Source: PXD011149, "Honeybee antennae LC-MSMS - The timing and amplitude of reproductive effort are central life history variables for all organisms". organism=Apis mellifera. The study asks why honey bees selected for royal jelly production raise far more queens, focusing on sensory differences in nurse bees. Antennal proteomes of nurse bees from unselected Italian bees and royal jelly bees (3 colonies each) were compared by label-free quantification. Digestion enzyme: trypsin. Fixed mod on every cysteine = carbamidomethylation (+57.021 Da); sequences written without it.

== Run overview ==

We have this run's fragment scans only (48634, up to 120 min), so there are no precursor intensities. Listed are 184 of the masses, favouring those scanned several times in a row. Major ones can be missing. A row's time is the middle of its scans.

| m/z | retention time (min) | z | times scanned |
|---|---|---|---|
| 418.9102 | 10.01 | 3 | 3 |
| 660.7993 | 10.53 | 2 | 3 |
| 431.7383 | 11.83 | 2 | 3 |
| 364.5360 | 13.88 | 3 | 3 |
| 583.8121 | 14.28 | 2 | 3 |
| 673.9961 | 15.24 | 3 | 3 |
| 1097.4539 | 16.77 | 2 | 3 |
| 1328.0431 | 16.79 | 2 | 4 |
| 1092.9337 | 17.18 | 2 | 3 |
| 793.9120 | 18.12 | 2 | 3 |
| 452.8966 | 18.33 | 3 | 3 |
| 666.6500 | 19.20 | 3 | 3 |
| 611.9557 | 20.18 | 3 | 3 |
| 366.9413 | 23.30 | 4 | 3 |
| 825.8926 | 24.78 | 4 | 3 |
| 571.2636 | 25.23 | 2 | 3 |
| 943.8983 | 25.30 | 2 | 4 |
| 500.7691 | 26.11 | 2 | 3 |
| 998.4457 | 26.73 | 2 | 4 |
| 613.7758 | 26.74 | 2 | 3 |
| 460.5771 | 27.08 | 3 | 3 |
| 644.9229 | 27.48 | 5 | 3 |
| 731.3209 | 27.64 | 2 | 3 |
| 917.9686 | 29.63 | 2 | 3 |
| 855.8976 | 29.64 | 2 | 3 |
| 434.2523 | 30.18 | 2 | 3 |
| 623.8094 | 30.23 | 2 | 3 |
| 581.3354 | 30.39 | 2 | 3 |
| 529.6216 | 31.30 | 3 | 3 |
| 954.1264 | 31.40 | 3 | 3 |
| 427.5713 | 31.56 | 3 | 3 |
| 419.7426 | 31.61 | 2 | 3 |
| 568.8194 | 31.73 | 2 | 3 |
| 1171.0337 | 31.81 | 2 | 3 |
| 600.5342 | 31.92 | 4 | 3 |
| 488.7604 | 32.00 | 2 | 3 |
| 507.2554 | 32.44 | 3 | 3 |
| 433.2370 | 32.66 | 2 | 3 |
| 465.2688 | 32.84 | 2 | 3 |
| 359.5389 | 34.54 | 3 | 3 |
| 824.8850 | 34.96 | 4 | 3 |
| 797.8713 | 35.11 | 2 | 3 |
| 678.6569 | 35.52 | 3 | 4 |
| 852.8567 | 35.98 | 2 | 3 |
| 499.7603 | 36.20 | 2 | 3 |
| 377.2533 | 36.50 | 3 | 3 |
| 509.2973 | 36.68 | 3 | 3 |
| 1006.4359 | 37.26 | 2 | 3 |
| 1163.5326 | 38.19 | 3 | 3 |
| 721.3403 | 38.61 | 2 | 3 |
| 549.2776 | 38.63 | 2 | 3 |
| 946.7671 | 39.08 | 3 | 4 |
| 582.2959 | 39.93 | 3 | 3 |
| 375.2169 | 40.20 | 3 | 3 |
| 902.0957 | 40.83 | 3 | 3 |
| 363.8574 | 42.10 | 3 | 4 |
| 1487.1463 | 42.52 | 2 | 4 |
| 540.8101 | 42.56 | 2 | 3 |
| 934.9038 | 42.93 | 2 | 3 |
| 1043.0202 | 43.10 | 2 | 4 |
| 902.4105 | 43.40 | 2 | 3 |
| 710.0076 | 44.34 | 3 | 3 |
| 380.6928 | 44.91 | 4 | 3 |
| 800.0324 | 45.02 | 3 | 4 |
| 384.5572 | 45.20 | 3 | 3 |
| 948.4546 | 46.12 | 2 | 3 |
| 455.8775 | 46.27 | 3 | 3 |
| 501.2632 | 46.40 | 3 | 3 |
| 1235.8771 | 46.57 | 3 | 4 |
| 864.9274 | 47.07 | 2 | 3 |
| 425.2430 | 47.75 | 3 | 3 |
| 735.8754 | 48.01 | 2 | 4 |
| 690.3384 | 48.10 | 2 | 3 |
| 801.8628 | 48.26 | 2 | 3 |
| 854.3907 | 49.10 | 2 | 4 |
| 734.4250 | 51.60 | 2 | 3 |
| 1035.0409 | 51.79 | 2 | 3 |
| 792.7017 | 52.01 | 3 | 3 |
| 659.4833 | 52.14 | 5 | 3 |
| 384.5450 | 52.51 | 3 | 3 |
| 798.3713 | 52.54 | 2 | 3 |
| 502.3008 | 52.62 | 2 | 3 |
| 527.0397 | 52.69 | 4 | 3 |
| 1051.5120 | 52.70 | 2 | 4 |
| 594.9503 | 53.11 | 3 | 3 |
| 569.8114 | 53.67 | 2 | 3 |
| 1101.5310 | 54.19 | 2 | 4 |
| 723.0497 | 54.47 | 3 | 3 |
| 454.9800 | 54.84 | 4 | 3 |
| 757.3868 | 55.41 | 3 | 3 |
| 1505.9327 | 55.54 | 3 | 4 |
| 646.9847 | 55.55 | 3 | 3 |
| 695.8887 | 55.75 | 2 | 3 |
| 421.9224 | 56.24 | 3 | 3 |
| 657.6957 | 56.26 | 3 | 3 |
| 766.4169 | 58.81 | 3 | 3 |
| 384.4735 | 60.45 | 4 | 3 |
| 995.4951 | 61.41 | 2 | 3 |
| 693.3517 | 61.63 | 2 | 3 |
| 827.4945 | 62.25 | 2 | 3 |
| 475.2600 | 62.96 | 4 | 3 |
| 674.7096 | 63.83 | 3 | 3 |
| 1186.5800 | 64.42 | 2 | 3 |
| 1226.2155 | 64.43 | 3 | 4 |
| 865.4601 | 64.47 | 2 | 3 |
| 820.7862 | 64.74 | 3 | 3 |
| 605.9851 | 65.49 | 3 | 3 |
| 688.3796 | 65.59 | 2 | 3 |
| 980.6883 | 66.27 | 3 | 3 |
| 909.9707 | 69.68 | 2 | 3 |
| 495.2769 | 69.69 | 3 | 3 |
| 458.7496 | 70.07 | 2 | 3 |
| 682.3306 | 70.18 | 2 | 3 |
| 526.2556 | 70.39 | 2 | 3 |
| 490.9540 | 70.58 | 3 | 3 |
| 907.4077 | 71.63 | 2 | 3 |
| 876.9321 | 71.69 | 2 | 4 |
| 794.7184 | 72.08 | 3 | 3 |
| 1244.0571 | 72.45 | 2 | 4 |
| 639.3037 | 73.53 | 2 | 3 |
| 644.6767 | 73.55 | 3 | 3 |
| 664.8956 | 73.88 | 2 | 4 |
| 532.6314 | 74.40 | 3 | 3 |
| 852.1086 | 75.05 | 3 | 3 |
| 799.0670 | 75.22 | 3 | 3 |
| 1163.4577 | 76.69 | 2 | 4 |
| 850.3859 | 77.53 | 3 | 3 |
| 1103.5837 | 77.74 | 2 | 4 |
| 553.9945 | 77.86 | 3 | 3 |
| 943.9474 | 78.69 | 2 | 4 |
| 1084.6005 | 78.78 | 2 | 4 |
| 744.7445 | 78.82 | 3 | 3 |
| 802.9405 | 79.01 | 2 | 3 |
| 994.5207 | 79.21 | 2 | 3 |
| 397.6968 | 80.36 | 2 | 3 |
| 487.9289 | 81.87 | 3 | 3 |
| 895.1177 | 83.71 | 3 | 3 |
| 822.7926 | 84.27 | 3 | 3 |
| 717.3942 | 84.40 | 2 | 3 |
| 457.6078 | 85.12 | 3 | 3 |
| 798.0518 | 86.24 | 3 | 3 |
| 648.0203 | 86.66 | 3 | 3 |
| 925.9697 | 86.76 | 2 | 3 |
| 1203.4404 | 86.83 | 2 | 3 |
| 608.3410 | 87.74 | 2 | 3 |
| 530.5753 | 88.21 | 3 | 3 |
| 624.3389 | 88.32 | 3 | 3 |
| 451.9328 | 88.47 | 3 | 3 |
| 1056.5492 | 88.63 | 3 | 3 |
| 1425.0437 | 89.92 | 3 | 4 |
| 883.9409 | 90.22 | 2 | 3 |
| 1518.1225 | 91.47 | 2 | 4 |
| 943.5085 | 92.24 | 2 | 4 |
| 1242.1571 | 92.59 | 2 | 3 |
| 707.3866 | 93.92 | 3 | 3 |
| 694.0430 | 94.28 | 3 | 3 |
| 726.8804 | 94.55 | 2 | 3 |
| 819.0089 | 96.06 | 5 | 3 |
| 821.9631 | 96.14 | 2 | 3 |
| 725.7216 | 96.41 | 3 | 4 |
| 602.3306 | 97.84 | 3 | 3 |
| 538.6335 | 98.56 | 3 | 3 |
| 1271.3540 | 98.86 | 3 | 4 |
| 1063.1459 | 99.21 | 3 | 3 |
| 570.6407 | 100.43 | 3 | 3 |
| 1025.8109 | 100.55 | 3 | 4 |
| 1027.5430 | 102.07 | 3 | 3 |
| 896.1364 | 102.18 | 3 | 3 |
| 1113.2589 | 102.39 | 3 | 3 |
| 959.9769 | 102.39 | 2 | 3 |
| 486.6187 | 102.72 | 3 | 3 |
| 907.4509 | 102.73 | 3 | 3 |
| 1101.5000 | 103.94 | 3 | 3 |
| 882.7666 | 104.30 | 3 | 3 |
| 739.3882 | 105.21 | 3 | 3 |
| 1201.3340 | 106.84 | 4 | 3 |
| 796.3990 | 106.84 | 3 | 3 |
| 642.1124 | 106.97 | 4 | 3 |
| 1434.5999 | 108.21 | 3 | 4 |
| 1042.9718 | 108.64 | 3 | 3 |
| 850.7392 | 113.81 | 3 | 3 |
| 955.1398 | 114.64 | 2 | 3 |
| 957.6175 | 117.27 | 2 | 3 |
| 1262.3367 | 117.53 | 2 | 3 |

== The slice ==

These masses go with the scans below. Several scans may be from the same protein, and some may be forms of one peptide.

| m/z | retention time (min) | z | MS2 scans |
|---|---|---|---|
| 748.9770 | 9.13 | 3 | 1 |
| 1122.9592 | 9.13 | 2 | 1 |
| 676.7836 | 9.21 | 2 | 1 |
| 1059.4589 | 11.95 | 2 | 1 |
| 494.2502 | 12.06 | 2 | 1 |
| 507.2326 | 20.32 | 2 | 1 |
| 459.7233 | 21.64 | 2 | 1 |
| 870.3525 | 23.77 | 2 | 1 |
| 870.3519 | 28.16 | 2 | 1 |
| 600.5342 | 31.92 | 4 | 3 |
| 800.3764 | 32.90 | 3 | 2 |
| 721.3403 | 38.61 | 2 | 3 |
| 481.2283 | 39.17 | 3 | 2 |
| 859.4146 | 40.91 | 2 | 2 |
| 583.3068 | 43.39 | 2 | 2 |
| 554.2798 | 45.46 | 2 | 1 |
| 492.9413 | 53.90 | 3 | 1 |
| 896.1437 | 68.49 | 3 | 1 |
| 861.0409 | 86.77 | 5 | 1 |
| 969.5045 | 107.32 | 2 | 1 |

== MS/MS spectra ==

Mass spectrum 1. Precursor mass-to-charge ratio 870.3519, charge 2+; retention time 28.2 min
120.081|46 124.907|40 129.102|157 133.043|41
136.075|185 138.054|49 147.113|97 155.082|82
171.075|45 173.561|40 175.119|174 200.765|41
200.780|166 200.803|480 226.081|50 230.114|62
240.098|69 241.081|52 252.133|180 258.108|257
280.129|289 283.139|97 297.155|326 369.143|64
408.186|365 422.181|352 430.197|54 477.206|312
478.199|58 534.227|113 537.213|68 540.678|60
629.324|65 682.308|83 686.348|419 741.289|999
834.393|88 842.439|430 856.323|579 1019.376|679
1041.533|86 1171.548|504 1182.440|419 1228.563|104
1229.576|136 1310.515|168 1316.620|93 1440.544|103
Peptide: ATQEQYYN(+0.98)GFDCSR [99%]
Fragment matches: immonium F at 120.081 | immonium C(cam) at 133.043 | immonium Y at 136.075 | b2-H2O at 155.082 | y1 at 175.119 | internal TQ at 230.114 | internal QE-H2O at 240.098 | internal QE at 258.108 | b3-H2O at 283.139 | y3 at 422.181 | b4 at 430.197 | y4 at 537.213 | y6 at 741.289 | y7 at 856.323 | y8 at 1019.376 | y9 at 1182.440 | y10 at 1310.515

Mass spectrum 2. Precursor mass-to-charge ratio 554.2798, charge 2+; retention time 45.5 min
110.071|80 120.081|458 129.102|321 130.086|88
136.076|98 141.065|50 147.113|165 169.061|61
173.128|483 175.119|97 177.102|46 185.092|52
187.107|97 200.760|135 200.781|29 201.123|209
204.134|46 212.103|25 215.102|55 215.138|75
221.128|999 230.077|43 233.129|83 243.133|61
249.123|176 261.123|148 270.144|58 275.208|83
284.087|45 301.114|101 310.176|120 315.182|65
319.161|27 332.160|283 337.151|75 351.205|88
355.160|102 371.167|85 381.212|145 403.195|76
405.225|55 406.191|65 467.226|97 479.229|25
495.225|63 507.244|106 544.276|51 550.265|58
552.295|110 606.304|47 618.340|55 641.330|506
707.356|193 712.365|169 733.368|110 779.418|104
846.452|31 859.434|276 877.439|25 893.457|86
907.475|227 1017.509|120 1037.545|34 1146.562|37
Peptide: TFFAPYAYK [99%]
Fragment matches: immonium F at 120.081 | y1-H2O at 129.102 | y1-NH3 at 130.086 | immonium Y at 136.076 | y1 at 147.113 | a2 at 221.128 | internal PY-CO at 233.129 | b2 at 249.123 | internal PY at 261.123 | y2 at 310.176 | internal APY at 332.160 | y3 at 381.212 | internal APYA at 403.195 | b4 at 467.226 | internal FAPY at 479.229 | internal PYAY at 495.225 | y4 at 544.276 | y5 at 641.330 | y6 at 712.365 | y7 at 859.434

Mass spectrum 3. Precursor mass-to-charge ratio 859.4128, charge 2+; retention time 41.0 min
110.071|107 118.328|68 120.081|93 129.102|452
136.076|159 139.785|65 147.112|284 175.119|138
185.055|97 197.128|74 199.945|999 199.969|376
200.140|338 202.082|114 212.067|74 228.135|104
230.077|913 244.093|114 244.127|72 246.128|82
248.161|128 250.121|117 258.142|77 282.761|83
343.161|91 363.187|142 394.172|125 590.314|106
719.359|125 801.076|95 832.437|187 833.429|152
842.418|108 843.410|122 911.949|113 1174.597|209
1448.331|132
Peptide: DNINSNEVIENIDTK [99%]
Fragment matches: y1-H2O at 129.102 | y1 at 147.112 | a2 at 202.082 | b2-H2O at 212.067 | b2 at 230.077 | y2 at 248.161 | b3 at 343.161 | y3 at 363.187 | y5 at 590.314 | y6 at 719.359 | y7 at 832.437 | y10 at 1174.597

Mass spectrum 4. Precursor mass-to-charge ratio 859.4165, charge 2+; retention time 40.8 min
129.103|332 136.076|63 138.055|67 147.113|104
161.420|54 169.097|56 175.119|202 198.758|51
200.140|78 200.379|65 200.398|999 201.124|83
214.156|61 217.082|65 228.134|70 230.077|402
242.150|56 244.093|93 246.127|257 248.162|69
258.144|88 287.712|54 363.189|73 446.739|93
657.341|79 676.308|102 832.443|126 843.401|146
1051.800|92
Same precursor as scan 3 and at about the same time. Shared peaks include scan 3's b2, y1, y2, y3 and y7.
Peptide: DNINSNEVIENIDTK [90%]
Fragment matches: y1-H2O at 129.103 | y1 at 147.113 | b2 at 230.077 | y2 at 248.162 | y3 at 363.189 | y7 at 832.443

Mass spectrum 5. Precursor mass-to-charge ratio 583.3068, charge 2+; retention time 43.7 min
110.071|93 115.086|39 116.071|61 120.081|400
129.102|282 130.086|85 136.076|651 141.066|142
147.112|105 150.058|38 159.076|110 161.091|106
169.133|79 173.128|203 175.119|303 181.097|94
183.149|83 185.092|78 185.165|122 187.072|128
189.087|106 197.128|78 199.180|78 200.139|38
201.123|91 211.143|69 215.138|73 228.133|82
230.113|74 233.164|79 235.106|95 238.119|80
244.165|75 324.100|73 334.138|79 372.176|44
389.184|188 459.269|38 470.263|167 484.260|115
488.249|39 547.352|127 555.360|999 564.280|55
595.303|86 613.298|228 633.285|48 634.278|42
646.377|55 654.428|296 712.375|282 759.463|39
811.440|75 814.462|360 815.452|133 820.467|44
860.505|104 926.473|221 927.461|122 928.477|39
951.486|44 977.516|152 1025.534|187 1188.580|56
Peptide: TSYCVPILGR [99%]
Fragment matches: immonium Y at 136.076 | a2 at 161.091 | y1 at 175.119 | b2 at 189.087 | b3-H2O at 334.138 | y5 at 555.360 | y6 at 654.428 | y7 at 814.462 | y8 at 977.516
Probable co-eluting peptide: ADDPSAYVDVVETAHR [z=3] - b2 at 187.072 | y4 at 484.260 | y6 at 712.375 | y7 at 811.440 | y8 at 926.473 | y9 at 1025.534

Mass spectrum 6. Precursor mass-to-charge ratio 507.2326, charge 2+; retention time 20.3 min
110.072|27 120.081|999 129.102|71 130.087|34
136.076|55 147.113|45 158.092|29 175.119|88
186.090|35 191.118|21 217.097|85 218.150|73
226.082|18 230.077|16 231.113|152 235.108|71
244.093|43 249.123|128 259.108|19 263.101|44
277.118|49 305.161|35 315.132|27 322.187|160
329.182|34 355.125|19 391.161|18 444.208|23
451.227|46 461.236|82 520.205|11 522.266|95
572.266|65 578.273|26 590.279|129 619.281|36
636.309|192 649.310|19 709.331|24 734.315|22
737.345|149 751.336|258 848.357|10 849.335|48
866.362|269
Peptide: EFFENEAK [99%]
Fragment matches: immonium F at 120.081 | y1-H2O at 129.102 | y1-NH3 at 130.087 | y1 at 147.113 | y2 at 218.150 | internal EN-H2O at 226.082 | internal EN at 244.093 | a2 at 249.123 | b2-H2O at 259.108 | b2 at 277.118 | internal NEA at 315.132 | y3-H2O at 329.182 | internal FEN at 391.161 | y4-NH3 at 444.208 | y4 at 461.236 | internal FENE at 520.205 | y5-H2O at 572.266 | y5 at 590.279 | y6 at 737.345 | b7-H2O at 849.335
Probable co-eluting peptide: FDDNAEFR [z=2] - y1 at 175.119 | b2 at 263.101 | y2 at 322.187 | y3 at 451.227 | y4 at 522.266 | y5 at 636.309 | y6 at 751.336 | y7 at 866.362

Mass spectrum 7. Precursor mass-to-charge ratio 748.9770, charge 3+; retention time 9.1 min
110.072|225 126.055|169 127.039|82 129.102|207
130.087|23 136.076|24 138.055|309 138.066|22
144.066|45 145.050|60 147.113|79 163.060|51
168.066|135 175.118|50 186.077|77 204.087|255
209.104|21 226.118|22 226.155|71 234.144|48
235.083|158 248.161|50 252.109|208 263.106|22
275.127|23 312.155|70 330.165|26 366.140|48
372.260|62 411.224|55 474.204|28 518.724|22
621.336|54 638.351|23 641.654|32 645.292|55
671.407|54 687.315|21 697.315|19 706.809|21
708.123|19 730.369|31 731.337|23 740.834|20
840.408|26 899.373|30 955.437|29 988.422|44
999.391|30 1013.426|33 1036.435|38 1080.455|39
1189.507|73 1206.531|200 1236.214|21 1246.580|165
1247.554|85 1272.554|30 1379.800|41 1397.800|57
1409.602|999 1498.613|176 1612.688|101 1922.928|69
Peptide: HNDSDNIYTK plus an N-glycan near 1038 Da; its composition is open [90%]
Fragment matches: immonium H at 110.072 | y1-H2O at 129.102 | y1-NH3 at 130.087 | immonium Y at 136.076 | ox HexNAc fragment at 138.055 | ox HexNAc fragment at 144.066 | y1 at 147.113 | ox HexNAc-2H2O at 168.066 | ox HexNAc-H2O at 186.077 | ox HexNAc at 204.087 | b2-NH3 at 235.083 | y2 at 248.161 | b2 at 252.109 | ox HexHexNAc at 366.140 | y3 at 411.224 | y5 at 638.351 | y7 at 840.408 | y8 at 955.437 | Y0 at 1206.531 | Y2 at 1612.688

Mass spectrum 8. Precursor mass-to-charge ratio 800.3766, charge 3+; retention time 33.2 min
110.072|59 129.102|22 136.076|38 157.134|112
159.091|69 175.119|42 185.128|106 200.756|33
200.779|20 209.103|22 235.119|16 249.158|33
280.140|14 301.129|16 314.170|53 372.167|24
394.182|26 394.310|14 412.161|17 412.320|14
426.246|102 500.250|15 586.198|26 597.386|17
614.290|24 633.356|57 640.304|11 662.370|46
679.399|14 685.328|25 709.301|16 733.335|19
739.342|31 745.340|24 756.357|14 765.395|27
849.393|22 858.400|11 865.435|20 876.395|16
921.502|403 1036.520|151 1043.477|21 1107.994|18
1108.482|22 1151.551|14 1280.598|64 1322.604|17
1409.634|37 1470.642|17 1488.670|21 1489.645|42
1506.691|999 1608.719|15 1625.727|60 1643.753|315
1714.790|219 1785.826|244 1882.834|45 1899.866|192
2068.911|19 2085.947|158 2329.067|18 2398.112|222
Peptide: ALEWNAAHPEEDDGGQPRPPGR [99%]
Fragment matches: immonium H at 110.072 | a2 at 157.134 | immonium W at 159.091 | y1 at 175.119 | b2 at 185.128 | internal AH at 209.103 | internal HP at 235.119 | internal AAH at 280.140 | internal WN at 301.129 | b3 at 314.170 | internal WNA at 372.167 | internal NAAH at 394.182 | y4 at 426.246 | b4 at 500.250 | internal PEEDD at 586.198 | b5 at 614.290 | y6-NH3 at 662.370 | y6 at 679.399 | b6 at 685.328 | b7-NH3 at 739.342 | y14-NH3²⁺ at 745.340 | y16-NH3²⁺ at 849.393 | b8-NH3 at 876.395 | y9 at 921.502 | y10 at 1036.520 | y19²⁺ at 1043.477 | y20²⁺ at 1107.994 | y11 at 1151.551 | y12 at 1280.598 | y13 at 1409.634 | y14-H2O at 1488.670 | y14 at 1506.691 | y15-H2O at 1625.727 | y15 at 1643.753 | y16 at 1714.790 | y17 at 1785.826 | y18-NH3 at 1882.834 | y18 at 1899.866 | y19-NH3 at 2068.911 | y19 at 2085.947

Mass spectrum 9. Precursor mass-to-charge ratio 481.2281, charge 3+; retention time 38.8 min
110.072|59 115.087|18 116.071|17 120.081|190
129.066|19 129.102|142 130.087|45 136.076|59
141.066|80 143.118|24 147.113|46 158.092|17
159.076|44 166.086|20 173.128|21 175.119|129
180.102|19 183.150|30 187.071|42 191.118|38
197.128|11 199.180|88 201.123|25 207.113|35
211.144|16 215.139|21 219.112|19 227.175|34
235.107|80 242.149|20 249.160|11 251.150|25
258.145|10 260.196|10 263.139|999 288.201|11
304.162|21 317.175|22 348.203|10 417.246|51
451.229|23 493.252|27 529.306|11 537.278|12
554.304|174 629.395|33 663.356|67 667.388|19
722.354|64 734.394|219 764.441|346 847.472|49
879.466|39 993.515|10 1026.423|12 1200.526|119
Peptide: ADDFNDPIHLER [99%]
Fragment matches: immonium H at 110.072 | immonium F at 120.081 | y1-NH3 at 158.092 | a2 at 159.076 | y1 at 175.119 | b2 at 187.071 | y2 at 304.162 | internal PIH at 348.203 | y3 at 417.246 | y4-NH3 at 537.278 | y4 at 554.304 | y5 at 667.388 | y6 at 764.441 | y7 at 879.466 | y8 at 993.515

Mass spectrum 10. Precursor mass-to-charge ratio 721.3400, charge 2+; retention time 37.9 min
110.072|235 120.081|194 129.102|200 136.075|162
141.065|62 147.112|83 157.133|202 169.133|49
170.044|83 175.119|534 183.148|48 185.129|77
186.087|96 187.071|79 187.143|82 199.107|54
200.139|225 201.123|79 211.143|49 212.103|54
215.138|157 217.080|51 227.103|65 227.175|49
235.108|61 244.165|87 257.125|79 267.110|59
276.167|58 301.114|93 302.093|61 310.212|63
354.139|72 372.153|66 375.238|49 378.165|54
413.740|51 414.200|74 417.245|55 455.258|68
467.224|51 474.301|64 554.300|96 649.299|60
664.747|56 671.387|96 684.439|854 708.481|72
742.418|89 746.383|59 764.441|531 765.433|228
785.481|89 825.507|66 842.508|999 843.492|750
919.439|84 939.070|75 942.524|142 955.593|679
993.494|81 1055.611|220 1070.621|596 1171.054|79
Same neutral mass as scan 9, in a different charge state. Shared peaks include that scan's b2, y1, y3, y4, y6 and y8.
Peptide: ADDFNDPIHLER [99%]
Fragment matches: immonium H at 110.072 | immonium F at 120.081 | y1 at 175.119 | b2 at 187.071 | b3 at 302.093 | y3 at 417.245 | y4 at 554.300 | y6 at 764.441 | y8 at 993.494
Probable co-eluting peptide: IAGGADLGTPIVVTR [z=2] - b2 at 185.129 | y2 at 276.167 | y4 at 474.301 | y6 at 684.439 | y7 at 785.481 | y8 at 842.508 | y9 at 955.593 | y10 at 1070.621

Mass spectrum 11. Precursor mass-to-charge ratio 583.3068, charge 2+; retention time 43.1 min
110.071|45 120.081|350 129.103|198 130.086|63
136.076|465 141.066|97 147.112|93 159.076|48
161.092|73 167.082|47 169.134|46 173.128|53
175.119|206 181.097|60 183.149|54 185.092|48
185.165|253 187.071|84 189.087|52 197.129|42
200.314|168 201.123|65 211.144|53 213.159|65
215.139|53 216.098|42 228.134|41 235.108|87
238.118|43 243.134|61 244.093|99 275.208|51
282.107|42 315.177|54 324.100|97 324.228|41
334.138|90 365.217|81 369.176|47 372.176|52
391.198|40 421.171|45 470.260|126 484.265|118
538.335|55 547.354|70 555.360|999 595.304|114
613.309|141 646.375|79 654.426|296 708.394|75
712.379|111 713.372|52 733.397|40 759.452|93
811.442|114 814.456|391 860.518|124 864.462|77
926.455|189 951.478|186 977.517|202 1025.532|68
Same precursor as scan 5. Shared peaks include that scan's b2, y1, y5, y6, y7 and y8.
Peptide: TSYCVPILGR [99%]
Fragment matches: immonium Y at 136.076 | a2 at 161.092 | y1 at 175.119 | b2 at 189.087 | internal PIL at 324.228 | b3-H2O at 334.138 | y5-NH3 at 538.335 | y5 at 555.360 | y6 at 654.426 | y7 at 814.456 | y8 at 977.517

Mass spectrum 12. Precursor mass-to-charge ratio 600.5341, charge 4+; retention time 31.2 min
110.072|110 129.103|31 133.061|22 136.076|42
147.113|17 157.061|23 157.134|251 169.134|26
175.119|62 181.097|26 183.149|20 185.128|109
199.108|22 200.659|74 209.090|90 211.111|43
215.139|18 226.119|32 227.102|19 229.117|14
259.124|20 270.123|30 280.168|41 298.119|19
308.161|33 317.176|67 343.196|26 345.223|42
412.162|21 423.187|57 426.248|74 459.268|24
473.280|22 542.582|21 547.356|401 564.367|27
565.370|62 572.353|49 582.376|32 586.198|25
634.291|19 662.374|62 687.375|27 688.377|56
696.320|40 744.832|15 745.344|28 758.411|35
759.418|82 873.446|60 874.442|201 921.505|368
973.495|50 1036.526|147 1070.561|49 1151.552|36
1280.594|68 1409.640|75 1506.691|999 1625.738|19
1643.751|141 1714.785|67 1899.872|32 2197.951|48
Same neutral mass as scan 8, in a different charge state, but 2 min earlier. Shared peaks include that scan's y10, y11, y12, y13, y14, y15, y16 and y18.
Peptide: ALEWNAAHPEEDDGGQPRPPGR [99%]
Fragment matches: immonium H at 110.072 | a2 at 157.134 | y1 at 175.119 | b2 at 185.128 | internal PE-CO at 199.108 | internal PE-H2O at 209.090 | internal QP at 226.119 | internal PE at 227.102 | y4 at 426.248 | internal PEEDD at 586.198 | y6-NH3 at 662.374 | y13-H2O²⁺ at 696.320 | y14-NH3²⁺ at 745.344 | y9 at 921.505 | y10 at 1036.526 | y11 at 1151.552 | y12 at 1280.594 | y13 at 1409.640 | y14 at 1506.691 | y15-H2O at 1625.738 | y15 at 1643.751 | y16 at 1714.785 | y18 at 1899.872 | y20-NH3 at 2197.951

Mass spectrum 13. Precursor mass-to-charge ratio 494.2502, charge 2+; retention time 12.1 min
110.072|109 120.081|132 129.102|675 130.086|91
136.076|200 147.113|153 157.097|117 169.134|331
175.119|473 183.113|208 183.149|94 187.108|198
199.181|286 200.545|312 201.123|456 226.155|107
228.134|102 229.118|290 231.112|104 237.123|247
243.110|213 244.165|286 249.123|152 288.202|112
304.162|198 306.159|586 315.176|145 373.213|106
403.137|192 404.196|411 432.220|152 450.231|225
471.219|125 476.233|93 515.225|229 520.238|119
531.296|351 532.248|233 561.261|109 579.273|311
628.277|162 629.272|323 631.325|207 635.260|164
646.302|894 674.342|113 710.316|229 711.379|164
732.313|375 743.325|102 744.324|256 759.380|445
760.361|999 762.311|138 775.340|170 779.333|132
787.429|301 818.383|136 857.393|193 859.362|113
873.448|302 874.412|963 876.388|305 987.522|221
Peptide: IDINQCPK [99%]
Fragment matches: y1-H2O at 129.102 | y1-NH3 at 130.086 | y1 at 147.113 | a2 at 201.123 | y2-H2O at 226.155 | b2 at 229.118 | y2 at 244.165 | internal NQC at 403.137 | y3 at 404.196 | internal DINQ at 471.219 | y4-NH3 at 515.225 | y4 at 532.248 | y5-NH3 at 629.272 | y5 at 646.302 | y6 at 759.380 | y7 at 874.412

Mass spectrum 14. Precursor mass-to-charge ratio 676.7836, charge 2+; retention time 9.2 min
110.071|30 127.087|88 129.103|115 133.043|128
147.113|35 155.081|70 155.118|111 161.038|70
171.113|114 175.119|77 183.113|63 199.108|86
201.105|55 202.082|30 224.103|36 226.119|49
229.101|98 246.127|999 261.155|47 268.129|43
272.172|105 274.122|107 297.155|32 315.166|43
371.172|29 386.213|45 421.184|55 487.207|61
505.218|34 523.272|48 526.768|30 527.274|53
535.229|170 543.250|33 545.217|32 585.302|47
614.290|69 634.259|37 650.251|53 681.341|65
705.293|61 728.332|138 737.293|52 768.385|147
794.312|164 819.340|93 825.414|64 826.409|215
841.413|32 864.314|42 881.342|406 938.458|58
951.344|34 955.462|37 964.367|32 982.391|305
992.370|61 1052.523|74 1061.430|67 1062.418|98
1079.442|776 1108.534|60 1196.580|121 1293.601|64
Peptide: CLPTSGSDNCNK [99%]
Fragment matches: y1-H2O at 129.103 | a1 at 133.043 | y1 at 147.113 | internal PT-CO at 171.113 | internal PT at 199.108 | a2 at 246.127 | y2 at 261.155 | b2 at 274.122 | b3 at 371.172 | y3 at 421.184 | y4 at 535.229 | internal PTSGSD at 545.217 | y5 at 650.251 | y6 at 737.293 | y7 at 794.312 | y8-NH3 at 864.314 | y8 at 881.342 | y9 at 982.391 | y10-H2O at 1061.430 | y10-NH3 at 1062.418 | y10 at 1079.442

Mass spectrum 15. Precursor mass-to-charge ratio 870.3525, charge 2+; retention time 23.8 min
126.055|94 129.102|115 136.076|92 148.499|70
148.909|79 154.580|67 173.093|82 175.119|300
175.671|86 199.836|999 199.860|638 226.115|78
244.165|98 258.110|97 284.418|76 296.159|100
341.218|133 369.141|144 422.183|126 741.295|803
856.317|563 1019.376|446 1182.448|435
The same precursor as scan 1, but 4 min earlier. Shared peaks include scan 1's y1, y3, y6, y7, y8 and y9.
Peptide: ATQEQYYN(+0.98)GFDCSR [99%]
Fragment matches: immonium Y at 136.076 | b2 at 173.093 | y1 at 175.119 | internal QE at 258.110 | y3 at 422.183 | y6 at 741.295 | y7 at 856.317 | y8 at 1019.376 | y9 at 1182.448

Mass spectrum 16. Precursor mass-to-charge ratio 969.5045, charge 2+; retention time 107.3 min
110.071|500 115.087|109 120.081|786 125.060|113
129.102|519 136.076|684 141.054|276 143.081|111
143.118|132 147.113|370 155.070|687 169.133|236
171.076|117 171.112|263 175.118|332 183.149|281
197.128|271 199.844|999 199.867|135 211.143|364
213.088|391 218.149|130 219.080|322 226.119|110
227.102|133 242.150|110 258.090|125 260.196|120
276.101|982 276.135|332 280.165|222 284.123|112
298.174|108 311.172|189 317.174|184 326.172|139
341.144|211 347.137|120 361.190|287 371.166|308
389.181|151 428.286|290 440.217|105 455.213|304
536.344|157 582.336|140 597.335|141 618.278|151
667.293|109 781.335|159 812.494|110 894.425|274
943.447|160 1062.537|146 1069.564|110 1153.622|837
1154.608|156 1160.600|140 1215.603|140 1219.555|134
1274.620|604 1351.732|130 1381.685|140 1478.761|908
Peptide: SMGLAPDLPEDLYYLIK [99%]
Fragment matches: y1-H2O at 129.102 | immonium Y at 136.076 | y1 at 147.113 | b2 at 219.080 | internal GLA at 242.150 | b3-H2O at 258.090 | y2 at 260.196 | b3 at 276.101 | internal APD at 284.123 | internal PDL at 326.172 | a4 at 361.190 | b4 at 389.181 | internal LYY at 440.217 | internal DLPE at 455.213 | y4 at 536.344 | internal PEDLY at 618.278 | internal PDLPED at 667.293 | internal PEDLYY at 781.335 | y6 at 812.494 | y9 at 1153.622

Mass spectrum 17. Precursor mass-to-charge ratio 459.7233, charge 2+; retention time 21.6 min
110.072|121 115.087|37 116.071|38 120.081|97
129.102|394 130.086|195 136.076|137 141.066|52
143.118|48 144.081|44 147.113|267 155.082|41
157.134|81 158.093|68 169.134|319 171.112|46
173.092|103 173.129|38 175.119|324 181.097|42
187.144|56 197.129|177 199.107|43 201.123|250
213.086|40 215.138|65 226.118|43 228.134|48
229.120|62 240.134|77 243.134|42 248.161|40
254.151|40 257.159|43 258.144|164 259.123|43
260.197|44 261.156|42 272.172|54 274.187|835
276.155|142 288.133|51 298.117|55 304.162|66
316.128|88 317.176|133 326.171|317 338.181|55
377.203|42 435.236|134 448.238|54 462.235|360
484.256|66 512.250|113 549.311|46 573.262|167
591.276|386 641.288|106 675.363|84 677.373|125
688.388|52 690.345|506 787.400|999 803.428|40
Peptide: MPVEWEK [99%]
Fragment matches: y1-H2O at 129.102 | y1-NH3 at 130.086 | y1 at 147.113 | y2-H2O at 258.144 | y2 at 276.155 | internal PVE at 326.171 | y3 at 462.235 | internal PVEW at 512.250 | y4-H2O at 573.262 | y4 at 591.276 | internal PVEWE at 641.288 | y5 at 690.345 | y6 at 787.400

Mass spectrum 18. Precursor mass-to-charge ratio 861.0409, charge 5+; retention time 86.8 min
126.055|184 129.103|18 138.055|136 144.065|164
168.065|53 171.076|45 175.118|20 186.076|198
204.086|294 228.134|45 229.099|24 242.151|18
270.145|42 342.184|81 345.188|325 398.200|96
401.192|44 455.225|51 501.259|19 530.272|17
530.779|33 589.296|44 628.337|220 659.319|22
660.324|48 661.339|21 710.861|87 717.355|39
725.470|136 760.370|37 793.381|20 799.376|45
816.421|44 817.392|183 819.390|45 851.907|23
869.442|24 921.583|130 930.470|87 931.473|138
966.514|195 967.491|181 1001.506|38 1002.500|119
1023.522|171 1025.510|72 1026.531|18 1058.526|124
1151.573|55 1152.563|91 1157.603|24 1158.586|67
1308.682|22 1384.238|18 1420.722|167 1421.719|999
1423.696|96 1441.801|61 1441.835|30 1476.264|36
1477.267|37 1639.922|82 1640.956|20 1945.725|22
Peptide: unknown

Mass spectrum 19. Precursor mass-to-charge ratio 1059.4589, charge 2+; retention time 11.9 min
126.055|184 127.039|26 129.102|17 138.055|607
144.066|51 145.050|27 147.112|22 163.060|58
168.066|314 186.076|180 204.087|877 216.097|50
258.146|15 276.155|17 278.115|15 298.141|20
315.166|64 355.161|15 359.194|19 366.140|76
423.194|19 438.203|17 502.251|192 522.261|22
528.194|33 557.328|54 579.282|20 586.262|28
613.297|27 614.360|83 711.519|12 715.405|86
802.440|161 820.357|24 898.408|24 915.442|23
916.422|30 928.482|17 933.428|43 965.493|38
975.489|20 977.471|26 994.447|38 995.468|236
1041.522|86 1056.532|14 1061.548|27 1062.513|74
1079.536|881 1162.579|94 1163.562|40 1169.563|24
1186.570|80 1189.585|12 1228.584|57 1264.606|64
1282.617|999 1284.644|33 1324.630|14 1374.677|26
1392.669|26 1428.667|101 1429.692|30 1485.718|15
Peptide: N(+1038.38)YSTGPEAIK [90%]
Fragment matches: y1-H2O at 129.102 | ox HexNAc fragment at 138.055 | ox HexNAc fragment at 144.066 | y1 at 147.112 | ox HexNAc-2H2O at 168.066 | ox HexNAc-H2O at 186.076 | ox HexNAc at 204.087 | b2 at 278.115 | internal PEA at 298.141 | internal GPEA at 355.161 | ox HexHexNAc at 366.140 | ox Hex2HexNAc at 528.194 | y5 at 557.328 | y6 at 614.360 | y7 at 715.405 | y8 at 802.440 | b8 at 820.357 | b9-NH3 at 916.422 | b9 at 933.428 | y9 at 965.493 | Y0 at 1079.536 | Y1 at 1282.617 | Y1+Fuc at 1428.667 | Y2 at 1485.718

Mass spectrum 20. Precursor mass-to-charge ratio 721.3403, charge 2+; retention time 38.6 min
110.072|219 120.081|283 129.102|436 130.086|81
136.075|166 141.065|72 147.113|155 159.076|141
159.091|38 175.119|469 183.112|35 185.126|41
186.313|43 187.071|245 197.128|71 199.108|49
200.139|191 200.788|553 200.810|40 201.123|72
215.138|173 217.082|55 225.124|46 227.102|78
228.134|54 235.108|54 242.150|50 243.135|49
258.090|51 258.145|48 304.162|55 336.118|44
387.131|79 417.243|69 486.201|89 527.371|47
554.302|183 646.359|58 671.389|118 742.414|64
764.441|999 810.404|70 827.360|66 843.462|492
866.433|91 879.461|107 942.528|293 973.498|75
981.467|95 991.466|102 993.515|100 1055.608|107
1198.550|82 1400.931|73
Same precursor as scan 10. Shared peaks include that scan's b2, y1, y3, y4, y6 and y8.
Peptide: ADDFNDPIHLER [99%]
Fragment matches: immonium H at 110.072 | immonium F at 120.081 | a2 at 159.076 | y1 at 175.119 | b2 at 187.071 | y2 at 304.162 | y3 at 417.243 | y4 at 554.302 | y6 at 764.441 | y7 at 879.461 | y8 at 993.515

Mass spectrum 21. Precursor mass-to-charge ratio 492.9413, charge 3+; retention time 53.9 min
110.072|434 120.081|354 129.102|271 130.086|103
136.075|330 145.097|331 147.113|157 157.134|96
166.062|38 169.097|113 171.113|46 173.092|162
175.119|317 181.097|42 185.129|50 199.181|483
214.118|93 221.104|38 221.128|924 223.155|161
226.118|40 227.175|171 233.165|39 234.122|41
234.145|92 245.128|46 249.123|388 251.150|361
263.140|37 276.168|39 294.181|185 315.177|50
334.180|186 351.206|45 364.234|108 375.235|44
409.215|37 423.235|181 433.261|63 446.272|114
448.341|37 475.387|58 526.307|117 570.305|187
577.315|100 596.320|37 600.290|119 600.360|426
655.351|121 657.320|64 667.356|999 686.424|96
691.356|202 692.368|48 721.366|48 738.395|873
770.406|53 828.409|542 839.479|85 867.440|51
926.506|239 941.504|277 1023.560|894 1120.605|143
Peptide: TALLHLHNMALSR [98%]
Fragment matches: immonium H at 110.072 | a2 at 145.097 | b2 at 173.092 | y1 at 175.119 | y2-NH3 at 245.128 | internal LLH at 364.234 | y3 at 375.235 | y4 at 446.272 | y5 at 577.315 | y10²⁺ at 596.320 | y6 at 691.356 | y7 at 828.409 | y8 at 941.504

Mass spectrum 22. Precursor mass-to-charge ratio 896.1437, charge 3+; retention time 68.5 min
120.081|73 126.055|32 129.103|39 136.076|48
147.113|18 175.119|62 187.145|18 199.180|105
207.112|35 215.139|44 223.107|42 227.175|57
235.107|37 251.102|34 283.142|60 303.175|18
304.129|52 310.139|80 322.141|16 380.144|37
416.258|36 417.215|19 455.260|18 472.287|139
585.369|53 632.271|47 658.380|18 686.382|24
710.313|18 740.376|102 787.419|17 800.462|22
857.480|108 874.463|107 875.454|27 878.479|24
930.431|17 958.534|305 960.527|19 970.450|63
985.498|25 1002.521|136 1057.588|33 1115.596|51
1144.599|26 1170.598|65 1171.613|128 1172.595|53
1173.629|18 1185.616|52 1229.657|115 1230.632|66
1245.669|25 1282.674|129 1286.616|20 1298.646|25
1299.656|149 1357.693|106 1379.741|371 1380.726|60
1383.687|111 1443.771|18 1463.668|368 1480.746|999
Peptide: LLPANYADGIQSPTTSVTGSQLPLSR [90%]
Fragment matches: immonium Y at 136.076 | y1 at 175.119 | a2 at 199.180 | b2 at 227.175 | y4-NH3 at 455.260 | y4 at 472.287 | y5 at 585.369 | y7 at 800.462 | y8 at 857.480 | y9 at 958.534 | y10 at 1057.588 | y24²⁺ at 1230.632 | y12 at 1245.669 | y14 at 1443.771

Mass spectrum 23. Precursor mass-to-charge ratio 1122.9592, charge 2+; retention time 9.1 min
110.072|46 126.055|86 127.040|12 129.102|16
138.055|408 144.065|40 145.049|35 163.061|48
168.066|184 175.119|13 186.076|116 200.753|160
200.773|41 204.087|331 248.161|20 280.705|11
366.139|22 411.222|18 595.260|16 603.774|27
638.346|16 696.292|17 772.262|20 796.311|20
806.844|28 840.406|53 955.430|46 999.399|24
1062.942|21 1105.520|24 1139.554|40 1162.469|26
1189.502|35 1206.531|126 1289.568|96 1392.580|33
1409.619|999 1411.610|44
Peptide: HNDSDNIYTK with an N-glycan of about 1038 Da, composition not settled [90%]
Fragment matches: immonium H at 110.072 | y1-H2O at 129.102 | ox HexNAc fragment at 138.055 | ox HexNAc fragment at 144.065 | ox HexNAc-2H2O at 168.066 | ox HexNAc-H2O at 186.076 | ox HexNAc at 204.087 | y2 at 248.161 | ox HexHexNAc at 366.139 | y3 at 411.222 | Y0²⁺ at 603.774 | y5 at 638.346 | b7 at 796.311 | Y2²⁺ at 806.844 | y7 at 840.406 | y8 at 955.430 | Y0 at 1206.531 | Y1 at 1409.619

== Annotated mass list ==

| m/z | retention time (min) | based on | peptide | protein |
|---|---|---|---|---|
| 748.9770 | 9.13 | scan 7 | HNDSDNIYTK with an N-glycan of about 1038 Da, composition not settled | Uncharacterized protein LOC552428 (A0A7M7TFW2) |
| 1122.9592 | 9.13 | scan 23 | HNDSDNIYTK carrying about 1038 Da of N-glycan of unsettled composition | Uncharacterized protein LOC552428 (A0A7M7TFW2) |
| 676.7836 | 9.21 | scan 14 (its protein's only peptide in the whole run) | CLPTSGSDNCNK | Obp1 (rests on one peptide) |
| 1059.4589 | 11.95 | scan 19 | N(+1038.38)YSTGPEAIK | Uncharacterized protein LOC552428 (A0A7M7TFW2) |
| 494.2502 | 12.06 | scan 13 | IDINQCPK | Uncharacterized protein LOC552428 (A0A7M7TFW2) |
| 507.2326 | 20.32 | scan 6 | EFFENEAK | Uncharacterized protein LOC552428 (A0A7M7TFW2) |
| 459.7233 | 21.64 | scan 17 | MPVEWEK | Uncharacterized protein LOC552428 (A0A7M7TFW2) |
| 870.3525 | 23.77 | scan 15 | ATQEQYYN(+0.98)GFDCSR | Uncharacterized protein LOC552428 (A0A7M7TFW2) |
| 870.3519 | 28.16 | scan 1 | ATQEQYYN(+0.98)GFDCSR | Uncharacterized protein LOC552428 (A0A7M7TFW2) |
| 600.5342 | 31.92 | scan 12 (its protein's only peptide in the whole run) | ALEWNAAHPEEDDGGQPRPPGR | Cuticular protein 14 precursor (A0A7M6UGS0) (rests on one peptide) |
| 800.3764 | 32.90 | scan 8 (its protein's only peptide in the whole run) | ALEWNAAHPEEDDGGQPRPPGR | Cuticular protein 14 precursor (A0A7M6UGS0) (rests on one peptide) |
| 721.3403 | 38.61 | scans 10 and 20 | ADDFNDPIHLER | Uncharacterized protein LOC552428 (A0A7M7TFW2) |
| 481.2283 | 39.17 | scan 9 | ADDFNDPIHLER | Uncharacterized protein LOC552428 (A0A7M7TFW2) |
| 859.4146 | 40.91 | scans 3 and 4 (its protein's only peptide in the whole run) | DNINSNEVIENIDTK | Transport and Golgi organization protein 1 isoform X1 (A0A7M7L661) (rests on one peptide) |
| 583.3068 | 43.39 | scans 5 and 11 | TSYCVPILGR | Uncharacterized protein LOC552428 (A0A7M7TFW2) |
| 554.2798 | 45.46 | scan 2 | TFFAPYAYK | Uncharacterized protein LOC552428 (A0A7M7TFW2) |
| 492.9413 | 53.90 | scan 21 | TALLHLHNMALSR | Uncharacterized protein LOC552428 (A0A7M7TFW2) |
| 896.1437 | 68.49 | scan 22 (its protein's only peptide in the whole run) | LLPANYADGIQSPTTSVTGSQLPLSR | Peroxidase (A0A7M7IQZ5) (rests on one peptide) |
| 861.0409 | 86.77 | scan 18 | unknown | - |
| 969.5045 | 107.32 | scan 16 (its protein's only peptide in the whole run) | SMGLAPDLPEDLYYLIK | Small ribosomal subunit protein uS15 (A0A7M7R9U0) (rests on one peptide) |

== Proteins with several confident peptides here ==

- Scans 1, 2, 5, 6, 7, 9, 10, 11, 13, 15, 17, 19, 20, 21 and 23: 10 peptides of Uncharacterized protein LOC552428 (LOC552428, A0A7M7TFW2). These scans cover residues 82-94, 171-182, 318-325, 387-400, 407-413, 431-440, 481-488, 555-563, 578-587 and 715-724 of its 803 residues.